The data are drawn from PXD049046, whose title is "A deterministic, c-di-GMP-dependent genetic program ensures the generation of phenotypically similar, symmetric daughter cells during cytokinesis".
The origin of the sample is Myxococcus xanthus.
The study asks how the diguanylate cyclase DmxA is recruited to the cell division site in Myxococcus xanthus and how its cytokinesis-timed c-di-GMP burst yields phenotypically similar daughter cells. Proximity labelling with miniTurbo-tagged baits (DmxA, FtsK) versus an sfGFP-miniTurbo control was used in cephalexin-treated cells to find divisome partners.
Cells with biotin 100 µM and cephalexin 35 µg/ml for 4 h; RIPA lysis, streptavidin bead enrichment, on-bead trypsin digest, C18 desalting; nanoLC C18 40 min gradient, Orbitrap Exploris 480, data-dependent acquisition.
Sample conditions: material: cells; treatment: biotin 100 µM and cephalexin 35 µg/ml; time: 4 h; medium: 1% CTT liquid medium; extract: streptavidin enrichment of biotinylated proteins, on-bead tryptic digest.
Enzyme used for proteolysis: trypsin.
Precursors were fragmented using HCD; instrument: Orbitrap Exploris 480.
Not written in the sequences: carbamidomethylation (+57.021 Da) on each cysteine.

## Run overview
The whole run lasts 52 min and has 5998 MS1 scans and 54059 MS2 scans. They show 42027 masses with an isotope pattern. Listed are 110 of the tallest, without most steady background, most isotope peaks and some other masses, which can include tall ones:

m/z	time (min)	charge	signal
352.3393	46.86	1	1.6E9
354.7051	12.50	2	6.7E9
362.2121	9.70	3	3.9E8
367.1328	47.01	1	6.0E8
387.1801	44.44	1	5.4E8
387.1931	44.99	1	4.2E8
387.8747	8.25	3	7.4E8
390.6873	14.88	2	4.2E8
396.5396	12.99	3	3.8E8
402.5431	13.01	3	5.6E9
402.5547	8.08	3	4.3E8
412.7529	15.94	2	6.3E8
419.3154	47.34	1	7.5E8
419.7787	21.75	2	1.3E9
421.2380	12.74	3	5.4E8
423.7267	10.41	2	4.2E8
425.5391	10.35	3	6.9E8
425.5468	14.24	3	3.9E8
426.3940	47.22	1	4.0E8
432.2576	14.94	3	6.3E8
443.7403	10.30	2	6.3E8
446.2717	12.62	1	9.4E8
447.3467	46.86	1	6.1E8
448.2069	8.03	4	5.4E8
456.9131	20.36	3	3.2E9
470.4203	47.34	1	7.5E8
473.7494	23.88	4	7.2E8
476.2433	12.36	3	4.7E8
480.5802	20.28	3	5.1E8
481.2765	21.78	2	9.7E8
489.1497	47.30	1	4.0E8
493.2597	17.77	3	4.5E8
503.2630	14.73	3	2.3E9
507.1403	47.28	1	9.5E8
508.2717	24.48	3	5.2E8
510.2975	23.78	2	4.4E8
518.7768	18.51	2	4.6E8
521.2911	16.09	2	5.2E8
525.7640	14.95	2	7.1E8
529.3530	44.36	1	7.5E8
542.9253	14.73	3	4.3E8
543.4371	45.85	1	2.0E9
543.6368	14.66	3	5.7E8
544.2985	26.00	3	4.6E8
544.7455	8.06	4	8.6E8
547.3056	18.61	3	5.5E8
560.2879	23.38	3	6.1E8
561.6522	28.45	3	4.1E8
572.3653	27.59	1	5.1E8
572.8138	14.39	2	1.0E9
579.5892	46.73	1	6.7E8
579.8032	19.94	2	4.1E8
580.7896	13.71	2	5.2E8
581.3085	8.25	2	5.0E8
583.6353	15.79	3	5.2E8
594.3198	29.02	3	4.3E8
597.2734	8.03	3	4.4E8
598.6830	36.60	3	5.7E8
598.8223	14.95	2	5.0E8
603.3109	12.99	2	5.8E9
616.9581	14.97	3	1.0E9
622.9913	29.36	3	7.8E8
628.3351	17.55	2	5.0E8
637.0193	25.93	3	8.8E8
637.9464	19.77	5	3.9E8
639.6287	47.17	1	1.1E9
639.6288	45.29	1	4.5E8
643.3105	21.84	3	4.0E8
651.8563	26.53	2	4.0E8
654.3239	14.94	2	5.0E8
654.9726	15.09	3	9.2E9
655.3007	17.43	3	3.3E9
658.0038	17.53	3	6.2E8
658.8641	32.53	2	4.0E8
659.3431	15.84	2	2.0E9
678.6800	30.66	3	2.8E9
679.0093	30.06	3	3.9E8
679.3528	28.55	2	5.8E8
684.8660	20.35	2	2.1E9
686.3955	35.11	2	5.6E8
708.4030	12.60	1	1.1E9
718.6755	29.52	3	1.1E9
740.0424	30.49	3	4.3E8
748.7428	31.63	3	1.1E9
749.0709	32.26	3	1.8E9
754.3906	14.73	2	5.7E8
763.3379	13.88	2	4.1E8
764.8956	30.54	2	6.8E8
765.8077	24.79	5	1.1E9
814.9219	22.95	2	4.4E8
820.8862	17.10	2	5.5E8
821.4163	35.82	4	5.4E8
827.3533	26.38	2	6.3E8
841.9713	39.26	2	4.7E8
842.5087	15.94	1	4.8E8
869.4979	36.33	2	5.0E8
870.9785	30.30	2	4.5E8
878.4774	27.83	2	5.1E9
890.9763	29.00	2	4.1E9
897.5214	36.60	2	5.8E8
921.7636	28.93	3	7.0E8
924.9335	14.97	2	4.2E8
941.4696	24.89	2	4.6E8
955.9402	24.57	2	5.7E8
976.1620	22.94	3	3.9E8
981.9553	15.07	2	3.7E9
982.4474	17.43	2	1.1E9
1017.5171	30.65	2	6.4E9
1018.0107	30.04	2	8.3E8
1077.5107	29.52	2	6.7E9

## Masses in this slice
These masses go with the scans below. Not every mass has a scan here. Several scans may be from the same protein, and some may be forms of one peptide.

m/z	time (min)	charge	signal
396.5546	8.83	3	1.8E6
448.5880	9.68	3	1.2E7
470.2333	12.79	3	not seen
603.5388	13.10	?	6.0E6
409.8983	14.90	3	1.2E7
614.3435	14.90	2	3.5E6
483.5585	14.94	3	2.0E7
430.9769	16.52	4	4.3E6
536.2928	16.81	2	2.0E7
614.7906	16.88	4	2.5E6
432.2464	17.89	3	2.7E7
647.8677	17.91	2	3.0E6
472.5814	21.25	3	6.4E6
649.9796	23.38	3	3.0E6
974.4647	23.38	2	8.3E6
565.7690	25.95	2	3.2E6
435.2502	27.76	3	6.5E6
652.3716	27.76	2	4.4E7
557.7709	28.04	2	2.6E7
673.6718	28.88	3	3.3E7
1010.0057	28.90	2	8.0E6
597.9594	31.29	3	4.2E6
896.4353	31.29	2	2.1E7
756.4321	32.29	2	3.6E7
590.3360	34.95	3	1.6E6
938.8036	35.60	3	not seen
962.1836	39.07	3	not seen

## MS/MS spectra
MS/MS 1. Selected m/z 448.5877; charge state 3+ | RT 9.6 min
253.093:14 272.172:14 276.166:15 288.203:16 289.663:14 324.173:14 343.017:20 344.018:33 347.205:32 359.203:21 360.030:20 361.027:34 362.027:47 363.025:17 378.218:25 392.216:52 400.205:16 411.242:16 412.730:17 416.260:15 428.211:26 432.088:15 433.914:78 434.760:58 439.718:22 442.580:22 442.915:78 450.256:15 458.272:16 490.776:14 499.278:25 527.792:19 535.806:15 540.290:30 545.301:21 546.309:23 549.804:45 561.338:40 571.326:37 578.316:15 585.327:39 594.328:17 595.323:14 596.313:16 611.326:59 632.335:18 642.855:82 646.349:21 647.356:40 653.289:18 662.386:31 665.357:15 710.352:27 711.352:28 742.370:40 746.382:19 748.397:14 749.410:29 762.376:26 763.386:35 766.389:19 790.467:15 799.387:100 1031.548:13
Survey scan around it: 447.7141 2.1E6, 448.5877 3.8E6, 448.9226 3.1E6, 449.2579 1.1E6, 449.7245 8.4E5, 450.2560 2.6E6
Top hit: RRPGQSTITTAR, secure, 99%
Protein: Chorismate synthase (aroC, Q1D6K7)
Assigned peaks:
b5-NH3²⁺ 289.663
y3 347.205
b7²⁺ 392.216
parent-H2O³⁺ 442.580
parent-NH3³⁺ 442.915
b4-NH3 450.256
b9-NH3²⁺ 490.776
b9²⁺ 499.278
b10²⁺ 549.804
y5 561.338
b5-NH3 578.316
b11²⁺ 585.327
y11²⁺ 594.328
y6 662.386
b6-NH3 665.357
y7 749.410
b7-NH3 766.389
y10 1031.548

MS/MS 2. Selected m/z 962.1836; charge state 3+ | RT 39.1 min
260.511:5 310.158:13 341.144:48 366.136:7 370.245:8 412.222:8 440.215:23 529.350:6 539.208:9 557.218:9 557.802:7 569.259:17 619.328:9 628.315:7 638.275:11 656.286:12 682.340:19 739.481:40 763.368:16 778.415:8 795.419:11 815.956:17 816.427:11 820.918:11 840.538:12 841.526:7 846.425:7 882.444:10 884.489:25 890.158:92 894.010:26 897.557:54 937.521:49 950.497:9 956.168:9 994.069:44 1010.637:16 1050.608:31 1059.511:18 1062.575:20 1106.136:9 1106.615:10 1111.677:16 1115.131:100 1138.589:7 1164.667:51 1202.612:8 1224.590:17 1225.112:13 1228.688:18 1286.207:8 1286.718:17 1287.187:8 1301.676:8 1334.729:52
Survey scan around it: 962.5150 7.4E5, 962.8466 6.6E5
Top hit: SEPDQVEILSGVFEDKTLGTPIAAIVR, uncertain, 50%; or SEPDQVELLSGVFEDKTLGTPIAAIVR, uncertain, 50%
Protein: Chorismate synthase (aroC, Q1D6K7)
Assigned peaks (first sequence):
int(PDQ) 341.144
y7²⁺ 370.245
int(PDQV) 440.215
y5 529.350
b5-H2O 539.208
b5 557.218
int(PDQVE) 569.259
b6-H2O 638.275
b6 656.286
int(PDQVEI) 682.340
y7 739.481
y15²⁺ 815.956
y8 840.538
y25³⁺ 890.158
y17²⁺ 894.010
y9 897.557
y18²⁺ 937.521
parent-H2O³⁺ 956.168
y19²⁺ 994.069
y10 1010.637
y20²⁺ 1050.608
y21-H2O²⁺ 1106.136
y21-NH3²⁺ 1106.615
y11 1111.677
y21²⁺ 1115.131
y22²⁺ 1164.667
y23²⁺ 1228.688
y24²⁺ 1286.207
y24²⁺ M+1 1286.718
y25²⁺ 1334.729

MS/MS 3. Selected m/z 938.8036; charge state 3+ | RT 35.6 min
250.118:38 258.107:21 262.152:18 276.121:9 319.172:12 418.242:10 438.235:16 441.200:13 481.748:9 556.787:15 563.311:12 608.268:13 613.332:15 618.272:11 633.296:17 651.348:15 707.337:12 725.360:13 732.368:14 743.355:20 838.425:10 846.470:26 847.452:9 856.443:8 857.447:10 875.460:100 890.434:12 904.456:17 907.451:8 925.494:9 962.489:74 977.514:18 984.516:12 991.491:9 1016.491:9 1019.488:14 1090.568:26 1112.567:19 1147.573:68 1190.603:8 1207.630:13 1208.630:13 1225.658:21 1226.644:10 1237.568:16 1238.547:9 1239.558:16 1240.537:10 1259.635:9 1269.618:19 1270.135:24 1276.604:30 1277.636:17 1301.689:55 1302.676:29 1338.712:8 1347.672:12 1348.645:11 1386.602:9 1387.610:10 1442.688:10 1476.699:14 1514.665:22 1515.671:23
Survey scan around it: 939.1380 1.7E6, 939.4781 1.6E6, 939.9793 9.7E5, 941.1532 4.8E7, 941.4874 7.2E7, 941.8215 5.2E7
Top hit: EIGDQTVLQQLLEAEGQSPSQSTLSR, probable, 90%
Protein: Arginine repressor (argR, Q1D266)
Assigned peaks:
int(AEG) 258.107
y2 262.152
y8²⁺ 438.235
y9²⁺ 481.748
y5 563.311
b7-H2O 725.360
b7 743.355
b8-H2O 838.425
b8 856.443
y8-H2O 857.447
y8 875.460
y17-NH3²⁺ 907.451
y9 962.489
b9 984.516
y10 1090.568
b10 1112.567
y11 1147.573
b11-H2O 1207.630
b11-NH3 1208.630
b11 1225.658
y12 1276.604
y24-H2O²⁺ 1277.636
b12 1338.712
y13 1347.672
y14 1476.699

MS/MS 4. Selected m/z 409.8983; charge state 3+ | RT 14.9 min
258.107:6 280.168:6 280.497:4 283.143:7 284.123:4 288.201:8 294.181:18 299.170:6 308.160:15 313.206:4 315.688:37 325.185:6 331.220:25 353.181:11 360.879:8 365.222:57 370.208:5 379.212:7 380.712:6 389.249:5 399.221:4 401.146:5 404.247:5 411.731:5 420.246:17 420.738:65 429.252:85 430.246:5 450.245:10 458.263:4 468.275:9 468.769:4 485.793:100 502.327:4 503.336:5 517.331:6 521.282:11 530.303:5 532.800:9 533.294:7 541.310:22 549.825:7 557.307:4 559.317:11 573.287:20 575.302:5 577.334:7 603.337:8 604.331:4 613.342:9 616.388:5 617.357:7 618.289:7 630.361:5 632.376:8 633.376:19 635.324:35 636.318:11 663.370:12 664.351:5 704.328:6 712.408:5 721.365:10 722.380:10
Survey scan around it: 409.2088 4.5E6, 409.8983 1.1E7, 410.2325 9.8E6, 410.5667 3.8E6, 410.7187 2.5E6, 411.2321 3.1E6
Top hit: EQIQVALDRR, secure, 99%
Protein: Chorismate synthase (aroC, Q1D6K7)
Assigned peaks:
b2 258.107
y4²⁺ 280.168
y2-H2O 313.206
y5²⁺ 315.688
y2 331.220
b3-H2O 353.181
y6²⁺ 365.222
int(VALD) 399.221
y7-H2O²⁺ 420.246
y7-NH3²⁺ 420.738
y7²⁺ 429.252
y8²⁺ 485.793
y9²⁺ 549.825
y5-NH3 613.342
y5 630.361
y6-NH3 712.408
Apparently also in the isolation window: ALNAAGFR (2+, m/z 410.23): b3 299.170, b4 370.208, y4 450.245, y5 521.282, y6 635.324

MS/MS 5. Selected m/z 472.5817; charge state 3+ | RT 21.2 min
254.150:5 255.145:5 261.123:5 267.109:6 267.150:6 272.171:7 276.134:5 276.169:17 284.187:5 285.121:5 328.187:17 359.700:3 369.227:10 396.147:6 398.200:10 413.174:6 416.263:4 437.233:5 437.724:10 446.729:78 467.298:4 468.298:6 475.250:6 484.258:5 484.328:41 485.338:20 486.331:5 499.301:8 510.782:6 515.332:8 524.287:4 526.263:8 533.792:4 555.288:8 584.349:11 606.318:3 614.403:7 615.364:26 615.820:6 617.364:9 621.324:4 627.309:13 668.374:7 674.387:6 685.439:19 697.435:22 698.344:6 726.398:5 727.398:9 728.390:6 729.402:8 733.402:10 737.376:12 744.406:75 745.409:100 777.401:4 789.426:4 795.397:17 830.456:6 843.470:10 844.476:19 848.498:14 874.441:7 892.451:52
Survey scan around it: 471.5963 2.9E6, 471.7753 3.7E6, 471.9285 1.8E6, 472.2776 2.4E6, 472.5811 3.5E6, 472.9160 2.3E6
Top hit: TFFKPPATLQEH, secure, 99%
Protein: Chorismate synthase (aroC, Q1D6K7)
Assigned peaks:
y2-H2O 267.109
y2 285.121
b6²⁺ 359.700
y3-NH3 396.147
y7²⁺ 398.200
y3 413.174
b8-NH3²⁺ 437.233
y8-H2O²⁺ 437.724
y8²⁺ 446.729
y9²⁺ 510.782
b4 524.287
y4 526.263
y5 627.309
y6 698.344
y7-H2O 777.401
b7 789.426
y7 795.397
y8-H2O 874.441
y8 892.451

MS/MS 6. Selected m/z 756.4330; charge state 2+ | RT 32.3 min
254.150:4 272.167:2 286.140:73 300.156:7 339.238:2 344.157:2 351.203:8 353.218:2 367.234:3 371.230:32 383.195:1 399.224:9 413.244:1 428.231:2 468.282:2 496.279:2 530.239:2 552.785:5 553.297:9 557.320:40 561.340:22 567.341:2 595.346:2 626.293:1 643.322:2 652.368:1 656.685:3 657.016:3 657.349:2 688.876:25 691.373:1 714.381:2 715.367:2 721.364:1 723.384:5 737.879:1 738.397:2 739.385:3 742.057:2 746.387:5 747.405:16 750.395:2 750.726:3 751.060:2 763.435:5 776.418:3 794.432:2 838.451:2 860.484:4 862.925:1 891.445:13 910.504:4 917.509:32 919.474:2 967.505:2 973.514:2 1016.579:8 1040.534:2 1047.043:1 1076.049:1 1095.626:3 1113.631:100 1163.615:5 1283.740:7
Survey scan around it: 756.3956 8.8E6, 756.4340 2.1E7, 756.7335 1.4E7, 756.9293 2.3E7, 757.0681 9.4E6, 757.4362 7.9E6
Top hit: VEGLPVGLGEPIFGK, probable, 90%
Protein: Chorismate synthase (aroC, Q1D6K7)
Assigned peaks:
int(PVG) 254.150
b3 286.140
int(EGL) 300.156
y3 351.203
int(GLPV) 367.234
a4 371.230
b4 399.224
a5 468.282
b5 496.279
int(PVGLGE) 553.297
y11²⁺ 557.320
y5 561.340
b6 595.346
b7 652.368
y7 747.405
y8 860.484
y9 917.509
y10 1016.579
y11-H2O 1095.626
y11 1113.631
y13 1283.740

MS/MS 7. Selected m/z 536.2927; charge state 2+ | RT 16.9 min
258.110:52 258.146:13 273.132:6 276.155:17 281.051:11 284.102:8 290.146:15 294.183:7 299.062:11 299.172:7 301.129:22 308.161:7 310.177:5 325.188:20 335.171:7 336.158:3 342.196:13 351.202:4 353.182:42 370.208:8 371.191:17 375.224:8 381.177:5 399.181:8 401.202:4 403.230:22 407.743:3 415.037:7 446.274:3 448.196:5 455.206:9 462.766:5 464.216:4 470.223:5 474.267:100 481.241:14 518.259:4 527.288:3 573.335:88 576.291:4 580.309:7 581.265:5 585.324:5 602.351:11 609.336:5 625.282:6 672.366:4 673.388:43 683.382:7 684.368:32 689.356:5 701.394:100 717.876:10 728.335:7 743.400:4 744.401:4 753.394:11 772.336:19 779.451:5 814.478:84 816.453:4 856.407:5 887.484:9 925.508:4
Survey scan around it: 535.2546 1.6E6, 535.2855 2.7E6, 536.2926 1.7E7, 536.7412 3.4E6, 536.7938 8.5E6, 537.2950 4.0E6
Relative to scan 4, this peptide measures about 156.10 Da lighter. The peaks in common include that scan's b2. Shifted by that mass, divided by the ion's charge: that scan's y5 to 474.267 (y4 here), y7²⁺ to 351.202 (y6²⁺ here), y8²⁺ to 407.743 (y7²⁺ here).
Top hit: EQIQVALDR, secure, 99%
Protein: Chorismate synthase (aroC, Q1D6K7)
Assigned peaks:
b2 258.110
y2 290.146
int(QVA) 299.172
y6-H2O²⁺ 342.196
y6²⁺ 351.202
b3-H2O 353.182
int(QIQ) 370.208
b3 371.191
y3 403.230
y7²⁺ 407.743
y8-H2O²⁺ 462.766
y4 474.267
b4-H2O 481.241
parent-H2O²⁺ 527.288
y5 573.335
b5-H2O 580.309
y6-H2O 683.382
y6-NH3 684.368
y6 701.394
y7 814.478
y8-NH3 925.508

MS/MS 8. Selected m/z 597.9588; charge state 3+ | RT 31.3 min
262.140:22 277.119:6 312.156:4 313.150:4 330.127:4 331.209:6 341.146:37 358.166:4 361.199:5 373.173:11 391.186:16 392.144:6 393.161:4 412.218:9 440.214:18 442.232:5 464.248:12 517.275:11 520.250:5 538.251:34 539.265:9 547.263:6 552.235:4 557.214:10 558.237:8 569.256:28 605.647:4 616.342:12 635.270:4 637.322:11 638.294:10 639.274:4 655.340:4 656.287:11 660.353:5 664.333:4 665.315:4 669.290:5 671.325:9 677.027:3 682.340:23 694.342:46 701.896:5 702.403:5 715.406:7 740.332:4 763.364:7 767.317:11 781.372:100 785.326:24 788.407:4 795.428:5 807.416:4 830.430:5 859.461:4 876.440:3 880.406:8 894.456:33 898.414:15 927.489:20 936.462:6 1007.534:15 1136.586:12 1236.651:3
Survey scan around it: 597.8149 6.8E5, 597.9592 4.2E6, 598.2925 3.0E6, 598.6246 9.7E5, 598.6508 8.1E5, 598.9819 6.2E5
Top hit: SEPDQVEILSGVFEDK, uncertain, 50%; or SEPDQVELLSGVFEDK, uncertain, 50%
Protein: Chorismate synthase (aroC, Q1D6K7)
Assigned peaks (first sequence):
y2 262.140
int(FE) 277.119
int(PDQ) 341.146
y3-H2O 373.173
y3 391.186
int(FED) 392.144
int(PDQV) 440.214
y4 538.251
b5 557.214
int(PDQVE) 569.256
y5 637.322
b6 656.287
int(PDQVEI) 682.340
y6 694.342
y7-H2O 763.364
b7-H2O 767.317
y7 781.372
b7 785.326
y14²⁺ 788.407
y8-H2O 876.440
b8-H2O 880.406
y8 894.456
b8 898.414
y9 1007.534
y10 1136.586

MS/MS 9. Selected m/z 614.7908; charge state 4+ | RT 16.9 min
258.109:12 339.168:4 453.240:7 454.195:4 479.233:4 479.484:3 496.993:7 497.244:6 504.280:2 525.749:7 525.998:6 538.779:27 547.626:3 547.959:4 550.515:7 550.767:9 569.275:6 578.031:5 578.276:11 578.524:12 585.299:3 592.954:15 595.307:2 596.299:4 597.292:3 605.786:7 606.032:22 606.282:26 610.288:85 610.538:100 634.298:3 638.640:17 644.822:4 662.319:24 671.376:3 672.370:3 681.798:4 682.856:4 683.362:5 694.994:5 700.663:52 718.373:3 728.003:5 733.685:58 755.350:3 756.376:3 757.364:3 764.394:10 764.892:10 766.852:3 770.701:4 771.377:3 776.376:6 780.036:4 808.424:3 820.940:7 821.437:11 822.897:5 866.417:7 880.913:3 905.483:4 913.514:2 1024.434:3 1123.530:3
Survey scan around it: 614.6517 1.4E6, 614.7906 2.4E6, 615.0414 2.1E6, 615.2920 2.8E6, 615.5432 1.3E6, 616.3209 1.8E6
Top hit: EQVDAHATRCPDVAIRDEMSR, secure, 99%
Protein: Chorismate synthase (aroC, Q1D6K7)
Assigned peaks:
b2 258.109
b3-H2O 339.168
b4-H2O 454.195
y18⁴⁺ 525.749
y18⁴⁺ M+1 525.998
y9²⁺ 538.779
y19⁴⁺ 550.515
y19⁴⁺ M+1 550.767
y14³⁺ 569.275
y15³⁺ 592.954
y10²⁺ 596.299
parent-H2O⁴⁺ 610.288
parent-NH3⁴⁺ 610.538
y16³⁺ 638.640
y11²⁺ 644.822
y17³⁺ 662.319
b12-H2O²⁺ 681.798
y18³⁺ 700.663
y19³⁺ 733.685
b14-H2O²⁺ 766.852
y20³⁺ 776.376

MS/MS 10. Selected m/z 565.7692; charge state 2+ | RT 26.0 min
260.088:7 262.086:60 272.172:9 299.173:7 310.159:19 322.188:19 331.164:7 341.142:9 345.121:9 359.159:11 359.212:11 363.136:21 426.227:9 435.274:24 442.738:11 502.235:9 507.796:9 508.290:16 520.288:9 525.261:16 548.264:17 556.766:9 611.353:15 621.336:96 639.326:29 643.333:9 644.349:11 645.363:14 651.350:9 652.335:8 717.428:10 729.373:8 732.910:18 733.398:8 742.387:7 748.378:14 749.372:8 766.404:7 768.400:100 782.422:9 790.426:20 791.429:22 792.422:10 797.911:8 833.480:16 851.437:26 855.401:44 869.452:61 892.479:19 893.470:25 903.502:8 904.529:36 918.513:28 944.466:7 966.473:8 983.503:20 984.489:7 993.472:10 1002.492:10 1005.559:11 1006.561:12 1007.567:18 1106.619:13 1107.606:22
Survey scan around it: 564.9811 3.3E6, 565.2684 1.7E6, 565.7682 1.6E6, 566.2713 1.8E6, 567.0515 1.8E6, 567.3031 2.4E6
Top hit: M[Oxidation]NTFGELFR, secure, 99%
Protein: Chorismate synthase (aroC, Q1D6K7)
Assigned peaks:
b2 262.086
y2 322.188
b3-H2O 345.121
b3 363.136
y7-H2O²⁺ 426.227
y3 435.274
parent-H2O²⁺ 556.766
y5 621.336
y6 768.400
y7-H2O 851.437
y7 869.452
y8-NH3 966.473
y8 983.503

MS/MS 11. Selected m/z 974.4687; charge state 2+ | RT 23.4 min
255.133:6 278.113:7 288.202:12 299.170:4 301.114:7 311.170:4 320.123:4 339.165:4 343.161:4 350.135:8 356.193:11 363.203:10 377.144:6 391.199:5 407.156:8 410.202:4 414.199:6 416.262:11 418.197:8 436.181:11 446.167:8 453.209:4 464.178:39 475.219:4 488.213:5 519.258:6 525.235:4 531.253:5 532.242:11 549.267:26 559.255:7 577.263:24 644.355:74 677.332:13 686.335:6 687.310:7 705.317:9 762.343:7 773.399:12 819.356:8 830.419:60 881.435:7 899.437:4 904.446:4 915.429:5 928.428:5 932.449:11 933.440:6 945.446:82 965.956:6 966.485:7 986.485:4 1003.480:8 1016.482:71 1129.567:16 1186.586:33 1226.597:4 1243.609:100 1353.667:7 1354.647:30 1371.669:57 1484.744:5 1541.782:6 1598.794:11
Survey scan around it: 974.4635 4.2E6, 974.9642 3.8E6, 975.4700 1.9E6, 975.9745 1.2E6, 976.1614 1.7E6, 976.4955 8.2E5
Top hit: DAYGGIQGGLAN[Deamidated]GEPMQIR, secure, 99%
Protein: Chorismate synthase (aroC, Q1D6K7)
Assigned peaks:
int(YGG) 278.113
y2 288.202
int(GIQ) 299.170
b3 350.135
int(GGIQ) 356.193
int(YGGI) 391.199
b4 407.156
y3 416.262
a5 436.181
b5-H2O 446.167
b5 464.178
a6 549.267
b6-H2O 559.255
b6 577.263
y5 644.355
y13-H2O²⁺ 677.332
y13²⁺ 686.335
b7-H2O 687.310
b7 705.317
b8 762.343
y6 773.399
b9 819.356
y7 830.419
y17²⁺ 881.435
a10 904.446
b10-NH3 915.429
y8-NH3 928.428
b10 932.449
y8 945.446
parent-NH3²⁺ 965.956
b11 1003.480
y9 1016.482
y10 1129.567
y11 1186.586
y12 1243.609
y13-H2O 1353.667
y13-NH3 1354.647
y13 1371.669
y14 1484.744
y15 1541.782
y16 1598.794

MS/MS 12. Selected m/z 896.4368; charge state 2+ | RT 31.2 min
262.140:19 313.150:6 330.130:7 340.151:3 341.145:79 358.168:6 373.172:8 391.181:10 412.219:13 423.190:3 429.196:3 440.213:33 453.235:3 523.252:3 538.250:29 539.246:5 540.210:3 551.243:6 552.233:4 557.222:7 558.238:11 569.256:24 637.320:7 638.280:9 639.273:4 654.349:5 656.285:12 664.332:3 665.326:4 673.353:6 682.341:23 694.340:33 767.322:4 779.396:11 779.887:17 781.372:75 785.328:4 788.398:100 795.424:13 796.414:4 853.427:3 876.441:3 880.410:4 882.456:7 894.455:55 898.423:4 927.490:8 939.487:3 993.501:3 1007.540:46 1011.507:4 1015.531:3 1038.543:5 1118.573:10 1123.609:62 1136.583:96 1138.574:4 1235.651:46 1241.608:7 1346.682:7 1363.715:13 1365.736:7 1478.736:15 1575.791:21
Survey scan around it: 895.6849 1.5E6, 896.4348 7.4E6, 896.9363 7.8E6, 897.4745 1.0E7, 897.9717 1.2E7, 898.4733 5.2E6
Top hit: SEPDQVEILSGVFEDK, uncertain, 50%; or SEPDQVELLSGVFEDK, uncertain, 50%
Protein: Chorismate synthase (aroC, Q1D6K7)
Assigned peaks (first sequence):
y2 262.140
int(PDQ) 341.145
y3-H2O 373.172
y3 391.181
int(PDQV) 440.213
y4 538.250
b5 557.222
int(PDQVE) 569.256
y5 637.320
b6-H2O 638.280
b6 656.285
y12-H2O²⁺ 673.353
int(PDQVEI) 682.341
y6 694.340
b7-H2O 767.322
y14-H2O²⁺ 779.396
y14-NH3²⁺ 779.887
y7 781.372
b7 785.328
y14²⁺ 788.398
y8-H2O 876.441
b8-H2O 880.410
y8 894.455
b8 898.423
y9 1007.540
b9 1011.507
y10-H2O 1118.573
y10 1136.583
y11 1235.651
y12-NH3 1346.682
y12 1363.715
y13 1478.736
y14 1575.791

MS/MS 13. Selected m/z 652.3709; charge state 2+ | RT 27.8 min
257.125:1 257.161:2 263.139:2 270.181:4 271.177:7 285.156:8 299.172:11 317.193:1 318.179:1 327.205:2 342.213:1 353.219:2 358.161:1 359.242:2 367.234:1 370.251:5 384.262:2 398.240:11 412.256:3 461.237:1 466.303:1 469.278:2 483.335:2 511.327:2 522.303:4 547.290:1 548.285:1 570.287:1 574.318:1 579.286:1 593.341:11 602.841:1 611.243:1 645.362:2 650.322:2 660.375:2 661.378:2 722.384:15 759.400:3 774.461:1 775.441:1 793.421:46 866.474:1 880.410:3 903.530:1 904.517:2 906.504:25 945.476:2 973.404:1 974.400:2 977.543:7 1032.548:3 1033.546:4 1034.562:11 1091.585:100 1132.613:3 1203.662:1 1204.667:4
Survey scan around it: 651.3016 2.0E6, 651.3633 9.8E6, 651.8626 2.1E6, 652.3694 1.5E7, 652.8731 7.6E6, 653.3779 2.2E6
Top hit: VIGGAIAEAYLAR, secure, 99%
Protein: Chorismate synthase (aroC, Q1D6K7)
Assigned peaks:
b3 270.181
int(IGGA) 299.172
b4 327.205
y3-NH3 342.213
y3 359.242
b5 398.240
b6 511.327
y4 522.303
y5 593.341
y12²⁺ 602.841
y6 722.384
y7 793.421
y8 906.504
y9 977.543
y10 1034.562
y11 1091.585
y12 1204.667
Apparently also in the isolation window: TGHEDAYQAVTEAFDAAR (3+, m/z 651.30): y3 317.193, y5 579.286, b6 611.243, y6 650.322, b9 973.404

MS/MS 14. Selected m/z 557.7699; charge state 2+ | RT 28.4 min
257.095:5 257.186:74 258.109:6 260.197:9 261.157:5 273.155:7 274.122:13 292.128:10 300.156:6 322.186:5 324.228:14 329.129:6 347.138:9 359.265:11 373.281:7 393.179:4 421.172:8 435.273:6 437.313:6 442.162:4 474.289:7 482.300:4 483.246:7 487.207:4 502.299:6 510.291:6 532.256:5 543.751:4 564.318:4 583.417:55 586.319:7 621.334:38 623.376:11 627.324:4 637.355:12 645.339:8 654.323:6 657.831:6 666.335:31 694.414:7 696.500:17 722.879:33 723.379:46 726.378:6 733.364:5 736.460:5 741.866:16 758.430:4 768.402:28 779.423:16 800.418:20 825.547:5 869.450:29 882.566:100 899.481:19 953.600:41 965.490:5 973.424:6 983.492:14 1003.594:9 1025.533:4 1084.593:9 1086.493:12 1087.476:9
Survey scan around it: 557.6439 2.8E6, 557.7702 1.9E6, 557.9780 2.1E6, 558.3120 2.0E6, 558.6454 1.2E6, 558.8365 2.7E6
Relative to scan 10, this peptide measures about 16.00 Da lighter. Shared peaks include that scan's y2, y3, y5, y6, y7 and y8. Moved by the same mass: scan 10's b3 to 347.138.
Top hit: MNTFGELFR, secure, 99%
Protein: Chorismate synthase (aroC, Q1D6K7)
Assigned peaks:
y2 322.186
b3-H2O 329.129
b3 347.138
y3 435.273
y8-H2O²⁺ 483.246
y4 564.318
y5 621.334
y6 768.402
y7 869.450
y8-H2O 965.490
y8 983.492
Apparently also in the isolation window: LLLCSGKVYYDLVK (3+, m/z 557.64): y3 359.265, y4 474.289, y5 637.355, y6 800.418, y7 899.481

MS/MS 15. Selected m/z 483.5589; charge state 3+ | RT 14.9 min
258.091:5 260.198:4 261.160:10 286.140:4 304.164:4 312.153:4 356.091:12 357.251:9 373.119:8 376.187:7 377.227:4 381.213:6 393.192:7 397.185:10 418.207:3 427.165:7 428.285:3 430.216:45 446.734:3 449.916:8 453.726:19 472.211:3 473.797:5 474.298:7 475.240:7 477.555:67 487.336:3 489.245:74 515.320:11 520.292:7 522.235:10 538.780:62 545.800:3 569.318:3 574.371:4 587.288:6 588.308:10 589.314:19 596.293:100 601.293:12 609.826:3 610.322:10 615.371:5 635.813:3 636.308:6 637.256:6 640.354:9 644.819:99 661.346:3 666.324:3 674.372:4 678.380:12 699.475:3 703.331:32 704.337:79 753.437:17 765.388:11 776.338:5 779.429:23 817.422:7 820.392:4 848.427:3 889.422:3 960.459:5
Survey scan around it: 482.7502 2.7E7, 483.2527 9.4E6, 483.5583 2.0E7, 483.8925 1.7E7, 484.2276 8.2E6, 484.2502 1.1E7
Against scan 9, this peptide measures about 1007.48 Da lighter. Recurring here: that scan's y9²⁺, y10²⁺ and y11²⁺.
Top hit: CPDVAIRDEMSR, secure, 99%
Protein: Chorismate synthase (aroC, Q1D6K7)
Assigned peaks:
b2 258.091
int(DVA) 286.140
int(PDV) 312.153
b3 373.119
y3 393.192
y6²⁺ 397.185
y11³⁺ 430.216
y7²⁺ 453.726
parent-H2O³⁺ 477.555
y8²⁺ 489.245
y4 522.235
y9²⁺ 538.780
y10-H2O²⁺ 587.288
y10²⁺ 596.293
y11-H2O²⁺ 635.813
y11-NH3²⁺ 636.308
y5 637.256
y11²⁺ 644.819
y6-NH3 776.338
y7-NH3 889.422
y8-NH3 960.459
Apparently also in the isolation window: GMTYSAPIK (2+, m/z 484.25): y2 260.198, y3 357.251, y4 428.285, y5 515.320, y6 678.380, y7 779.429

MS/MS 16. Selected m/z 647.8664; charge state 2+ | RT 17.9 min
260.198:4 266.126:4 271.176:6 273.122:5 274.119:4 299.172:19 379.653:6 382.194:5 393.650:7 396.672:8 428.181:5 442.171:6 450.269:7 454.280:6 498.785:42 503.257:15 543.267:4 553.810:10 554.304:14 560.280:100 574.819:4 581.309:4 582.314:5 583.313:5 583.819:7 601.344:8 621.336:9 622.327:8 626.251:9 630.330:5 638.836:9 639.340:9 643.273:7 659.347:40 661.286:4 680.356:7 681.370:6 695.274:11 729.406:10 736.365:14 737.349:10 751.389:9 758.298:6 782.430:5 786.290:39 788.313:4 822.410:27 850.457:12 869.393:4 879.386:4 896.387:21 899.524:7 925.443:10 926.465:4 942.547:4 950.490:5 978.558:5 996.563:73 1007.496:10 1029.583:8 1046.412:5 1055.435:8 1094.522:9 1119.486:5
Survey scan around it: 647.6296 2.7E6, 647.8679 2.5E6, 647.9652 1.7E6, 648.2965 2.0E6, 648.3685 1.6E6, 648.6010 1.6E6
Top hit: IGQPGIQFHAVK, secure, 99%
Protein: Chorismate synthase (aroC, Q1D6K7)
Assigned peaks:
a3 271.176
b3 299.172
y4 454.280
y9²⁺ 498.785
y10-NH3²⁺ 554.304
b11²⁺ 574.819
y5 601.344
int(PGIQFH) 680.356
y6 729.406
y8 899.524
y9 996.563

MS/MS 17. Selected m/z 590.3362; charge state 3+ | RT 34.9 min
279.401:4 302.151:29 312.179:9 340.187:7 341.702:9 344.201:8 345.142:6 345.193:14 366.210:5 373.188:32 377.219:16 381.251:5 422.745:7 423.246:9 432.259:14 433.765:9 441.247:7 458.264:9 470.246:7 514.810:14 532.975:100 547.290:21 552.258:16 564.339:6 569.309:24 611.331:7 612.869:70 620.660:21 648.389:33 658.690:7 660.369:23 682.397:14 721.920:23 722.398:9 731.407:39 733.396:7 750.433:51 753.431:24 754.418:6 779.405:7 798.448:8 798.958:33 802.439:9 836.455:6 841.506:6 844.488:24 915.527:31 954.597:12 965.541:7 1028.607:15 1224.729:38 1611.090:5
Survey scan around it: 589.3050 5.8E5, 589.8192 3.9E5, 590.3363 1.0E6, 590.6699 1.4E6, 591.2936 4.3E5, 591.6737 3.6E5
Top hit: TAPGFAPVLALALDKER, secure, 99%
Protein: Arginine repressor (argR, Q1D266)
Assigned peaks:
int(PGF) 302.151
y6²⁺ 366.210
int(APGF) 373.188
int(APVL) 381.251
y7²⁺ 422.745
y3 432.259
y8²⁺ 458.264
y9²⁺ 514.810
y15³⁺ 532.975
y4 547.290
y10²⁺ 564.339
int(PGFAPV) 569.309
y11²⁺ 612.869
y12²⁺ 648.389
y5 660.369
y13²⁺ 721.920
y6 731.407
y14²⁺ 750.433
y15²⁺ 798.958
b9-H2O 836.455
y7 844.488
y8 915.527
y9 1028.607
y11 1224.729

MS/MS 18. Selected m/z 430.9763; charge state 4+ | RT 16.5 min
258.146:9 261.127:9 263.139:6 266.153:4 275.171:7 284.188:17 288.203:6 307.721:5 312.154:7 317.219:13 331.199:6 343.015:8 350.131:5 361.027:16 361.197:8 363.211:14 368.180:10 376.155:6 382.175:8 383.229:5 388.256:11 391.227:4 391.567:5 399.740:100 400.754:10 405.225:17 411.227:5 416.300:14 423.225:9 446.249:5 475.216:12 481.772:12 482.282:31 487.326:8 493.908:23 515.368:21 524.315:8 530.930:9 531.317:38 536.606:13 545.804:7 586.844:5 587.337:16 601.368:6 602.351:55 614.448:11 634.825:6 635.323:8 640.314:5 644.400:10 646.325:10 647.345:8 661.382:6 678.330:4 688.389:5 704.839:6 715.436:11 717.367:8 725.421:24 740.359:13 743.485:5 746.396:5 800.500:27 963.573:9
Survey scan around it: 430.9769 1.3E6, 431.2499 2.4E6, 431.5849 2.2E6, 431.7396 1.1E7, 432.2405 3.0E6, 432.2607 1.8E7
Top hit: LKAEDRPGHADAVWR, probable, 90%
Protein: Chorismate synthase (aroC, Q1D6K7)
Assigned peaks:
y4²⁺ 266.153
y2 361.197
y13³⁺ 493.908
y14³⁺ 536.606
y11²⁺ 640.314
y5 646.325
y12²⁺ 704.839
y6 717.367
y13²⁺ 740.359
Apparently also in the isolation window: M[Oxidation]IDVLQK (2+, m/z 431.74): b2 261.127, y2 275.171, b3 376.155, y3 388.256, y4 487.326, y5 602.351, y6 715.436

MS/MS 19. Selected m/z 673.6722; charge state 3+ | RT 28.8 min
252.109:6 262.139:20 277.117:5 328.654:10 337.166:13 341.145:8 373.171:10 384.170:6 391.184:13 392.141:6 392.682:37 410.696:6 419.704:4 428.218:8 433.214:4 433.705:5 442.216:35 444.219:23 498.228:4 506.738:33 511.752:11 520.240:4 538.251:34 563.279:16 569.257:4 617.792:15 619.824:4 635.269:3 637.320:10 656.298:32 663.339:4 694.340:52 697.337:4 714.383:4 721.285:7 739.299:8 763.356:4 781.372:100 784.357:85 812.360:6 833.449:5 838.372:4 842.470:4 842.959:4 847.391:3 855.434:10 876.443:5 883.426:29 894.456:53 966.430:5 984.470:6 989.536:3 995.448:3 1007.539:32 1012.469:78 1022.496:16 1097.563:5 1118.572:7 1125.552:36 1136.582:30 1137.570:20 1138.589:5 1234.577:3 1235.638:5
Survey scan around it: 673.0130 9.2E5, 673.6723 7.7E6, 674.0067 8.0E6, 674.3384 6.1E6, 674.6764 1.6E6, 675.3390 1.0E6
Top hit: ARSEPDQVEILSGVFEDK, uncertain, 50%; or ARSEPDQVELLSGVFEDK, uncertain, 50%
Protein: Chorismate synthase (aroC, Q1D6K7)
Assigned peaks (first sequence):
y2 262.139
int(FE) 277.117
b6²⁺ 328.654
int(PDQ) 341.145
y3-H2O 373.171
b7-NH3²⁺ 384.170
y3 391.184
b7²⁺ 392.682
b8-H2O²⁺ 433.214
b8-NH3²⁺ 433.705
b8²⁺ 442.216
b4 444.219
b9-NH3²⁺ 498.228
b9²⁺ 506.738
y4-H2O 520.240
y4 538.251
b10²⁺ 563.279
int(PDQVE) 569.257
b11²⁺ 619.824
y5 637.320
b6 656.298
b12²⁺ 663.339
y6 694.340
y7-H2O 763.356
y7 781.372
b7 784.357
a8 855.434
y8-H2O 876.443
b8 883.426
y8 894.456
a9 984.470
y9-H2O 989.536
b9-NH3 995.448
y9 1007.539
b9 1012.469
a10 1097.563
y10-H2O 1118.572
b10 1125.552
y10 1136.582

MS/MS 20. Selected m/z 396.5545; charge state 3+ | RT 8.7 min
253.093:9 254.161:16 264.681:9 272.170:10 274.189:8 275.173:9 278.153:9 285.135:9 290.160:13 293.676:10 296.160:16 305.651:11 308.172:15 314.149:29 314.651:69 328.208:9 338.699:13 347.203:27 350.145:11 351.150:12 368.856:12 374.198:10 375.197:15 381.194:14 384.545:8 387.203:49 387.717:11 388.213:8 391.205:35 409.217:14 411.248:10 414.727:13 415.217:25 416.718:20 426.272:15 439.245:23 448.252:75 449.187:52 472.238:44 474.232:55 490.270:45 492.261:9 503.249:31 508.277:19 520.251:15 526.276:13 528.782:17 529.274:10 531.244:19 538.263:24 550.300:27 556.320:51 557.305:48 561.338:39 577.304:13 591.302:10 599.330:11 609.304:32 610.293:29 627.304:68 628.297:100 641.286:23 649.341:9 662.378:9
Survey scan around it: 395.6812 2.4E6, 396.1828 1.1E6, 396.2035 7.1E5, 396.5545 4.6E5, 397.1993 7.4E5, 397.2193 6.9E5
Compared with scan 1, the neutral mass is about 156.10 Da lighter. Recurring here: scan 1's y3, y5 and y6.
Top hit: RPGQSTITTAR, secure, 99%
Protein: Chorismate synthase (aroC, Q1D6K7)
Assigned peaks:
b2 254.161
y5-H2O²⁺ 272.170
b6-NH3²⁺ 305.651
y3 347.203
a4 411.248
b4 439.245
y4 448.252
b5 526.276
y5 561.338
b6-H2O 609.304
b6-NH3 610.293
y6 662.378
Apparently also in the isolation window: HAVTEASPM[Oxidation]VK (3+, m/z 395.87): b3 308.172, b4 409.217, y4 490.270, b5 538.263, y5 577.304

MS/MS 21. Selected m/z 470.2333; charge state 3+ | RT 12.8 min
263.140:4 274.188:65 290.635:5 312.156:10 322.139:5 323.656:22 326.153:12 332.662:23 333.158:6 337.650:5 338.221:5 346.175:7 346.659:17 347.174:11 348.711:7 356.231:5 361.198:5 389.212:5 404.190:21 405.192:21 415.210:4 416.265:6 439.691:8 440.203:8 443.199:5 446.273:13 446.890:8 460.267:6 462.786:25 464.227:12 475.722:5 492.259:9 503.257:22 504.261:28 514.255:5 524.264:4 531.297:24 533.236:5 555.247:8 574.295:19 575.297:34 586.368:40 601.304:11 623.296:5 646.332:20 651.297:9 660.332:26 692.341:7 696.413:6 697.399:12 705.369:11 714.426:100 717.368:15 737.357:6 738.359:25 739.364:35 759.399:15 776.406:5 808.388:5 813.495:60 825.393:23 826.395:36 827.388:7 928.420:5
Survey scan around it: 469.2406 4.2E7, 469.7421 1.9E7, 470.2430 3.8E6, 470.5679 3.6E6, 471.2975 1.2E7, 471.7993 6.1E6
Against scan 18, this peptide measures about 312.20 Da lighter. Recurring here: scan 18's y2, y5 and y6.
Top hit: EDRPGHADAVWR, uncertain, 60%; or another sequence or form, uncertain, 40%
Protein: Chorismate synthase (aroC, Q1D6K7), if the peptide is right
Assigned peaks:
b6-H2O²⁺ 337.650
b6²⁺ 346.659
y2 361.198
b8²⁺ 439.691
y3 460.267
parent-H2O³⁺ 464.227
b5 555.247
y10-NH3²⁺ 574.295
y5 646.332
y6 717.368

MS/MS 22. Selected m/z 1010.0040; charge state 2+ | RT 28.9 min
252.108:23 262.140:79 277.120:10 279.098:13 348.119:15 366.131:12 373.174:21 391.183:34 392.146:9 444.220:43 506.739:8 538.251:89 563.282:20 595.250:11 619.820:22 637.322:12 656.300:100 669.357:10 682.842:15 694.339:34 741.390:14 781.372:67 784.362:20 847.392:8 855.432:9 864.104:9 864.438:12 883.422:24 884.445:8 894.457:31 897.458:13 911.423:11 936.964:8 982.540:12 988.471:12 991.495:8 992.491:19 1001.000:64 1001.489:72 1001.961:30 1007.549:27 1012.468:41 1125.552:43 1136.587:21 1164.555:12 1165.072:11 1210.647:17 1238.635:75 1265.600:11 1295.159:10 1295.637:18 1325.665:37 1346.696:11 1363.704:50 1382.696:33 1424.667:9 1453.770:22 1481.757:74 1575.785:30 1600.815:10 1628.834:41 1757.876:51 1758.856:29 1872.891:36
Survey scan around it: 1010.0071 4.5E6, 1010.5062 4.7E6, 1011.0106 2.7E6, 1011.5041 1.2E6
Top hit: ARSEPDQVEILSGVFEDK, uncertain, 50%; or ARSEPDQVELLSGVFEDK, uncertain, 50%
Protein: Chorismate synthase (aroC, Q1D6K7)
Assigned peaks (first sequence):
y2 262.140
int(FE) 277.120
y3-H2O 373.174
y3 391.183
int(FED) 392.146
b4 444.220
b9²⁺ 506.739
y4 538.251
b10²⁺ 563.282
b11²⁺ 619.820
y5 637.322
b6 656.300
b13-H2O²⁺ 682.842
y6 694.339
b14²⁺ 741.390
y7 781.372
b7 784.362
a8 855.432
b8 883.422
y8 894.457
b17²⁺ 936.964
parent-H2O²⁺ 1001.000
parent-NH3²⁺ 1001.489
y9 1007.549
b9 1012.468
b10 1125.552
y10 1136.587
a11 1210.647
b11 1238.635
b12 1325.665
y12-NH3 1346.696
y12 1363.704
b13 1382.696
a14 1453.770
b14 1481.757
y14 1575.785
b15 1628.834
b16 1757.876
b17 1872.891

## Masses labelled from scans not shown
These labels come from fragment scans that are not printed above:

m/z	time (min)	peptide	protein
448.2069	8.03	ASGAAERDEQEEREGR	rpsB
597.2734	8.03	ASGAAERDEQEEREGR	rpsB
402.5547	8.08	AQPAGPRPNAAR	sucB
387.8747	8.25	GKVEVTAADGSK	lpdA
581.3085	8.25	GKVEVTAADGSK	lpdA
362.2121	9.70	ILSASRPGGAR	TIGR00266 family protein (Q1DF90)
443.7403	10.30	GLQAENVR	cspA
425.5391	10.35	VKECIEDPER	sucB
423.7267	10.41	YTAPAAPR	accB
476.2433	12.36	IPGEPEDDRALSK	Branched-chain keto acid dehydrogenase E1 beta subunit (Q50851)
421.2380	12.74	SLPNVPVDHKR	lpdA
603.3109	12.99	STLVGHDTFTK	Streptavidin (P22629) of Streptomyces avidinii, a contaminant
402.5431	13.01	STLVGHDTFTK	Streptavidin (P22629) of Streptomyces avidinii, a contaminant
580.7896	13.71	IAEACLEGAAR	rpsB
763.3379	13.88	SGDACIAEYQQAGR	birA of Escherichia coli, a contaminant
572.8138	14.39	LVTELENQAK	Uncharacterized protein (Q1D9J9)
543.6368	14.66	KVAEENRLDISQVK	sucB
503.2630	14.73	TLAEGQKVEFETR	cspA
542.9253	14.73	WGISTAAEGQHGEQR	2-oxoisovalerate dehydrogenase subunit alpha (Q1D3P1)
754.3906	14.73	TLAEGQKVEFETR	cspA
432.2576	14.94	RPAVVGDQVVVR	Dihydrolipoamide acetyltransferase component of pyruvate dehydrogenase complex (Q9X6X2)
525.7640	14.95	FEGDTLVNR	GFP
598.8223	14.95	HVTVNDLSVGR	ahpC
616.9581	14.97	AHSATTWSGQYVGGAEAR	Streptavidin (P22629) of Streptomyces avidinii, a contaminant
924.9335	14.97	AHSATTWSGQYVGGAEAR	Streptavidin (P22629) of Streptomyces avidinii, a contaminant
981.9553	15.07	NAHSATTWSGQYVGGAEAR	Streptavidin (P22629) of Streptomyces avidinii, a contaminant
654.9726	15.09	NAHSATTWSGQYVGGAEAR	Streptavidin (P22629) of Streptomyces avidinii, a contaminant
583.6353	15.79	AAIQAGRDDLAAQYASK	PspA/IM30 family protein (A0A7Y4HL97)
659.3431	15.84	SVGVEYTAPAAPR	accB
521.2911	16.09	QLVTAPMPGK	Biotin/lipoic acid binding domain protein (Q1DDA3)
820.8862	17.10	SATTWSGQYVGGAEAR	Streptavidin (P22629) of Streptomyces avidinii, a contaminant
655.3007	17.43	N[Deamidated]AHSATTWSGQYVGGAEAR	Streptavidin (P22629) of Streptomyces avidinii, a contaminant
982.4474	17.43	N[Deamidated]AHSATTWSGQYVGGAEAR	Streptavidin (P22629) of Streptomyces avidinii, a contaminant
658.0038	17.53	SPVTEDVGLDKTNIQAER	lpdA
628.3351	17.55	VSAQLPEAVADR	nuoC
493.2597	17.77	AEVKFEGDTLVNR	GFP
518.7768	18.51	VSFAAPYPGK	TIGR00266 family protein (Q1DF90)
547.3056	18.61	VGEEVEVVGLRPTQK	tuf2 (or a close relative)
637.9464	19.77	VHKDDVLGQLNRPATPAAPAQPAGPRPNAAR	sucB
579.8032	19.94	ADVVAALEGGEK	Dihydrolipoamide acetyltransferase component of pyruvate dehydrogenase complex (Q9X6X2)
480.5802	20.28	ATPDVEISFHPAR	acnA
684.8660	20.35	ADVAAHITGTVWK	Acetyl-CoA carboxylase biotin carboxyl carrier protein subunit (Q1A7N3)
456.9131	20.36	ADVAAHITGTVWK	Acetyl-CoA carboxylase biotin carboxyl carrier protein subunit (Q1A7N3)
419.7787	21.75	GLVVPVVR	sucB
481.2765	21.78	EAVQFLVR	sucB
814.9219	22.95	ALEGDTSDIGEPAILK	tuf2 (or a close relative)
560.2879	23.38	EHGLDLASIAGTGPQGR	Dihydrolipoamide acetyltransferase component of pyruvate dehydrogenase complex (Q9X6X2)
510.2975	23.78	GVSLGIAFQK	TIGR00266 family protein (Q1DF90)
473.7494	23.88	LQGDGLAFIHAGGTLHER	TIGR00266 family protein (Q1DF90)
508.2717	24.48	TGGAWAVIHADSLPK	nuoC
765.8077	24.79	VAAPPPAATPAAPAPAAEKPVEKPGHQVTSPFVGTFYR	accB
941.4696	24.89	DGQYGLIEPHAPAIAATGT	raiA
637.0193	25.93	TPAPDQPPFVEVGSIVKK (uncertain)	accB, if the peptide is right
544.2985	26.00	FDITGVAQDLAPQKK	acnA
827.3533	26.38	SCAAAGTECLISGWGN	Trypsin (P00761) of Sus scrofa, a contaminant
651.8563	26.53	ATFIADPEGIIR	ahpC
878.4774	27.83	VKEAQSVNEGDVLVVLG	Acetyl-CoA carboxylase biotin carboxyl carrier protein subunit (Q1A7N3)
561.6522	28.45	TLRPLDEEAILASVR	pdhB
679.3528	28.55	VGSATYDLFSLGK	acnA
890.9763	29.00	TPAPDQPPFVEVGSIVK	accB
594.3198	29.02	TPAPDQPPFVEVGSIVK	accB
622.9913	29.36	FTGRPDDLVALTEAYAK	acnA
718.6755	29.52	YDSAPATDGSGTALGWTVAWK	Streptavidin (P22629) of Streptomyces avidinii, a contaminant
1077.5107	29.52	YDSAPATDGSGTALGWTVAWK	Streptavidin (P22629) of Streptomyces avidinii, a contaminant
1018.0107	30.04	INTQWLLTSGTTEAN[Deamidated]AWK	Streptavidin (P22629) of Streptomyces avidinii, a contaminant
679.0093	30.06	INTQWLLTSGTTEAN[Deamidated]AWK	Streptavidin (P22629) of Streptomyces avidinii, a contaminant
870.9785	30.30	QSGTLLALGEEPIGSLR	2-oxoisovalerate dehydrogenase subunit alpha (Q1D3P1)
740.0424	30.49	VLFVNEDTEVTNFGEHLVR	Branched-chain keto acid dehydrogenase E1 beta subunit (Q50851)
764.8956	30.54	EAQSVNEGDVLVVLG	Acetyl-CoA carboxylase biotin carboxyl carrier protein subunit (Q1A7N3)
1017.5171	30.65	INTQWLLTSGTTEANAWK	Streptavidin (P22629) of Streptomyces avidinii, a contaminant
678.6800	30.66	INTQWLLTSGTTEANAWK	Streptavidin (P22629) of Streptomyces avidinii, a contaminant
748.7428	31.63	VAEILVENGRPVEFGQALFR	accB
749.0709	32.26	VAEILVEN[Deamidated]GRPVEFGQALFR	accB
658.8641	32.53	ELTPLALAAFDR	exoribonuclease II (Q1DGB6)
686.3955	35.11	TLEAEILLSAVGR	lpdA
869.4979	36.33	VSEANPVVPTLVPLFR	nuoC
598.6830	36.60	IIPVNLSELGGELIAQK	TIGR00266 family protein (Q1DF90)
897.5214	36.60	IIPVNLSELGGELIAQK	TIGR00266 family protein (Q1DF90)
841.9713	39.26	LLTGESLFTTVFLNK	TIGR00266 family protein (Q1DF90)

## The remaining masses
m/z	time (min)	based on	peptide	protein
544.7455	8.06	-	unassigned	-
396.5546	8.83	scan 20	RPGQSTITTAR	aroC
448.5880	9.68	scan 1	RRPGQSTITTAR	aroC
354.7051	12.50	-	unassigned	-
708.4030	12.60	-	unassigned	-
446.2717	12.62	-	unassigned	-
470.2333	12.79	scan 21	EDRPGHADAVWR (uncertain)	aroC, if the peptide is right
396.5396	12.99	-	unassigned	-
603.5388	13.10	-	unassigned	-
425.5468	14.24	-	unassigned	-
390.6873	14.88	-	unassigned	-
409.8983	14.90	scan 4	EQIQVALDRR	aroC
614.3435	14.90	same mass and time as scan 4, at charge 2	EQIQVALDRR	aroC
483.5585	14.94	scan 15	CPDVAIRDEMSR	aroC
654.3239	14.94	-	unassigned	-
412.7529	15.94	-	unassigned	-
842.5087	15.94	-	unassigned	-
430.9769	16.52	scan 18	LKAEDRPGHADAVWR	aroC
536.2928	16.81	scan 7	EQIQVALDR	aroC
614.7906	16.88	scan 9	EQVDAHATRCPDVAIRDEMSR	aroC
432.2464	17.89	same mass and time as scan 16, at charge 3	IGQPGIQFHAVK	aroC
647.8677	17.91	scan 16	IGQPGIQFHAVK	aroC
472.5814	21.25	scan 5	TFFKPPATLQEH	aroC
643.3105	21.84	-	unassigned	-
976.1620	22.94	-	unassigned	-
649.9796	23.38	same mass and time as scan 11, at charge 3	DAYGGIQGGLAN[Deamidated]GEPMQIR	aroC
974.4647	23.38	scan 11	DAYGGIQGGLAN[Deamidated]GEPMQIR	aroC
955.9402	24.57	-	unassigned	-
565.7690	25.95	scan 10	M[Oxidation]NTFGELFR	aroC
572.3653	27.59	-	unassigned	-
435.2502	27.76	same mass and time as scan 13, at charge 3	VIGGAIAEAYLAR	aroC
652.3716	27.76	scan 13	VIGGAIAEAYLAR	aroC
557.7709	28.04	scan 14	MNTFGELFR	aroC
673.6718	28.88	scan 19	ARSEPDQVEILSGVFEDK (I or L uncertain)	aroC
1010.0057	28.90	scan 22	ARSEPDQVEILSGVFEDK (I or L uncertain)	aroC
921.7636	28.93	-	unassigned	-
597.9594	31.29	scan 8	SEPDQVEILSGVFEDK (I or L uncertain)	aroC
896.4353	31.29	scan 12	SEPDQVEILSGVFEDK (I or L uncertain)	aroC
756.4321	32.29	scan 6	VEGLPVGLGEPIFGK	aroC
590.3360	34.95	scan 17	TAPGFAPVLALALDKER	argR
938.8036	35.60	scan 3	EIGDQTVLQQLLEAEGQSPSQSTLSR	argR
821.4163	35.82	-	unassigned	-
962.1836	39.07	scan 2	SEPDQVEILSGVFEDKTLGTPIAAIVR (I or L uncertain)	aroC
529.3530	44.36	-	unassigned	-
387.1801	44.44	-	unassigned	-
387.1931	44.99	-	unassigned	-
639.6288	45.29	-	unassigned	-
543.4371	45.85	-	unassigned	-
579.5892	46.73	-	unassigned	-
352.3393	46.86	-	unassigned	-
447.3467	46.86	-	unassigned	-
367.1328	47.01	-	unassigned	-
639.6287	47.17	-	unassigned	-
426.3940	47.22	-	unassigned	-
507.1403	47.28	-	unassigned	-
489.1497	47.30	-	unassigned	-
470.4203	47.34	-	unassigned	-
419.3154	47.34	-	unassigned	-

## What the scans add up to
- Scans 1, 2, 4, 5, 6, 7, 8, 9, 10, 11, 12, 13, 14, 15, 16, 18, 19, 20 and 22: 16 peptides of Chorismate synthase (aroC, Q1D6K7). These scans cover residues 1-9, 37-84, 96-110, 133-145, 174-194, 214-228 and 257-299 of its 339 residues. Scan 21 may belong here too.
- Scans 3 and 17: 2 peptides of Arginine repressor (argR, Q1D266). These scans cover residues 19-44 and 88-104 of its 144 residues.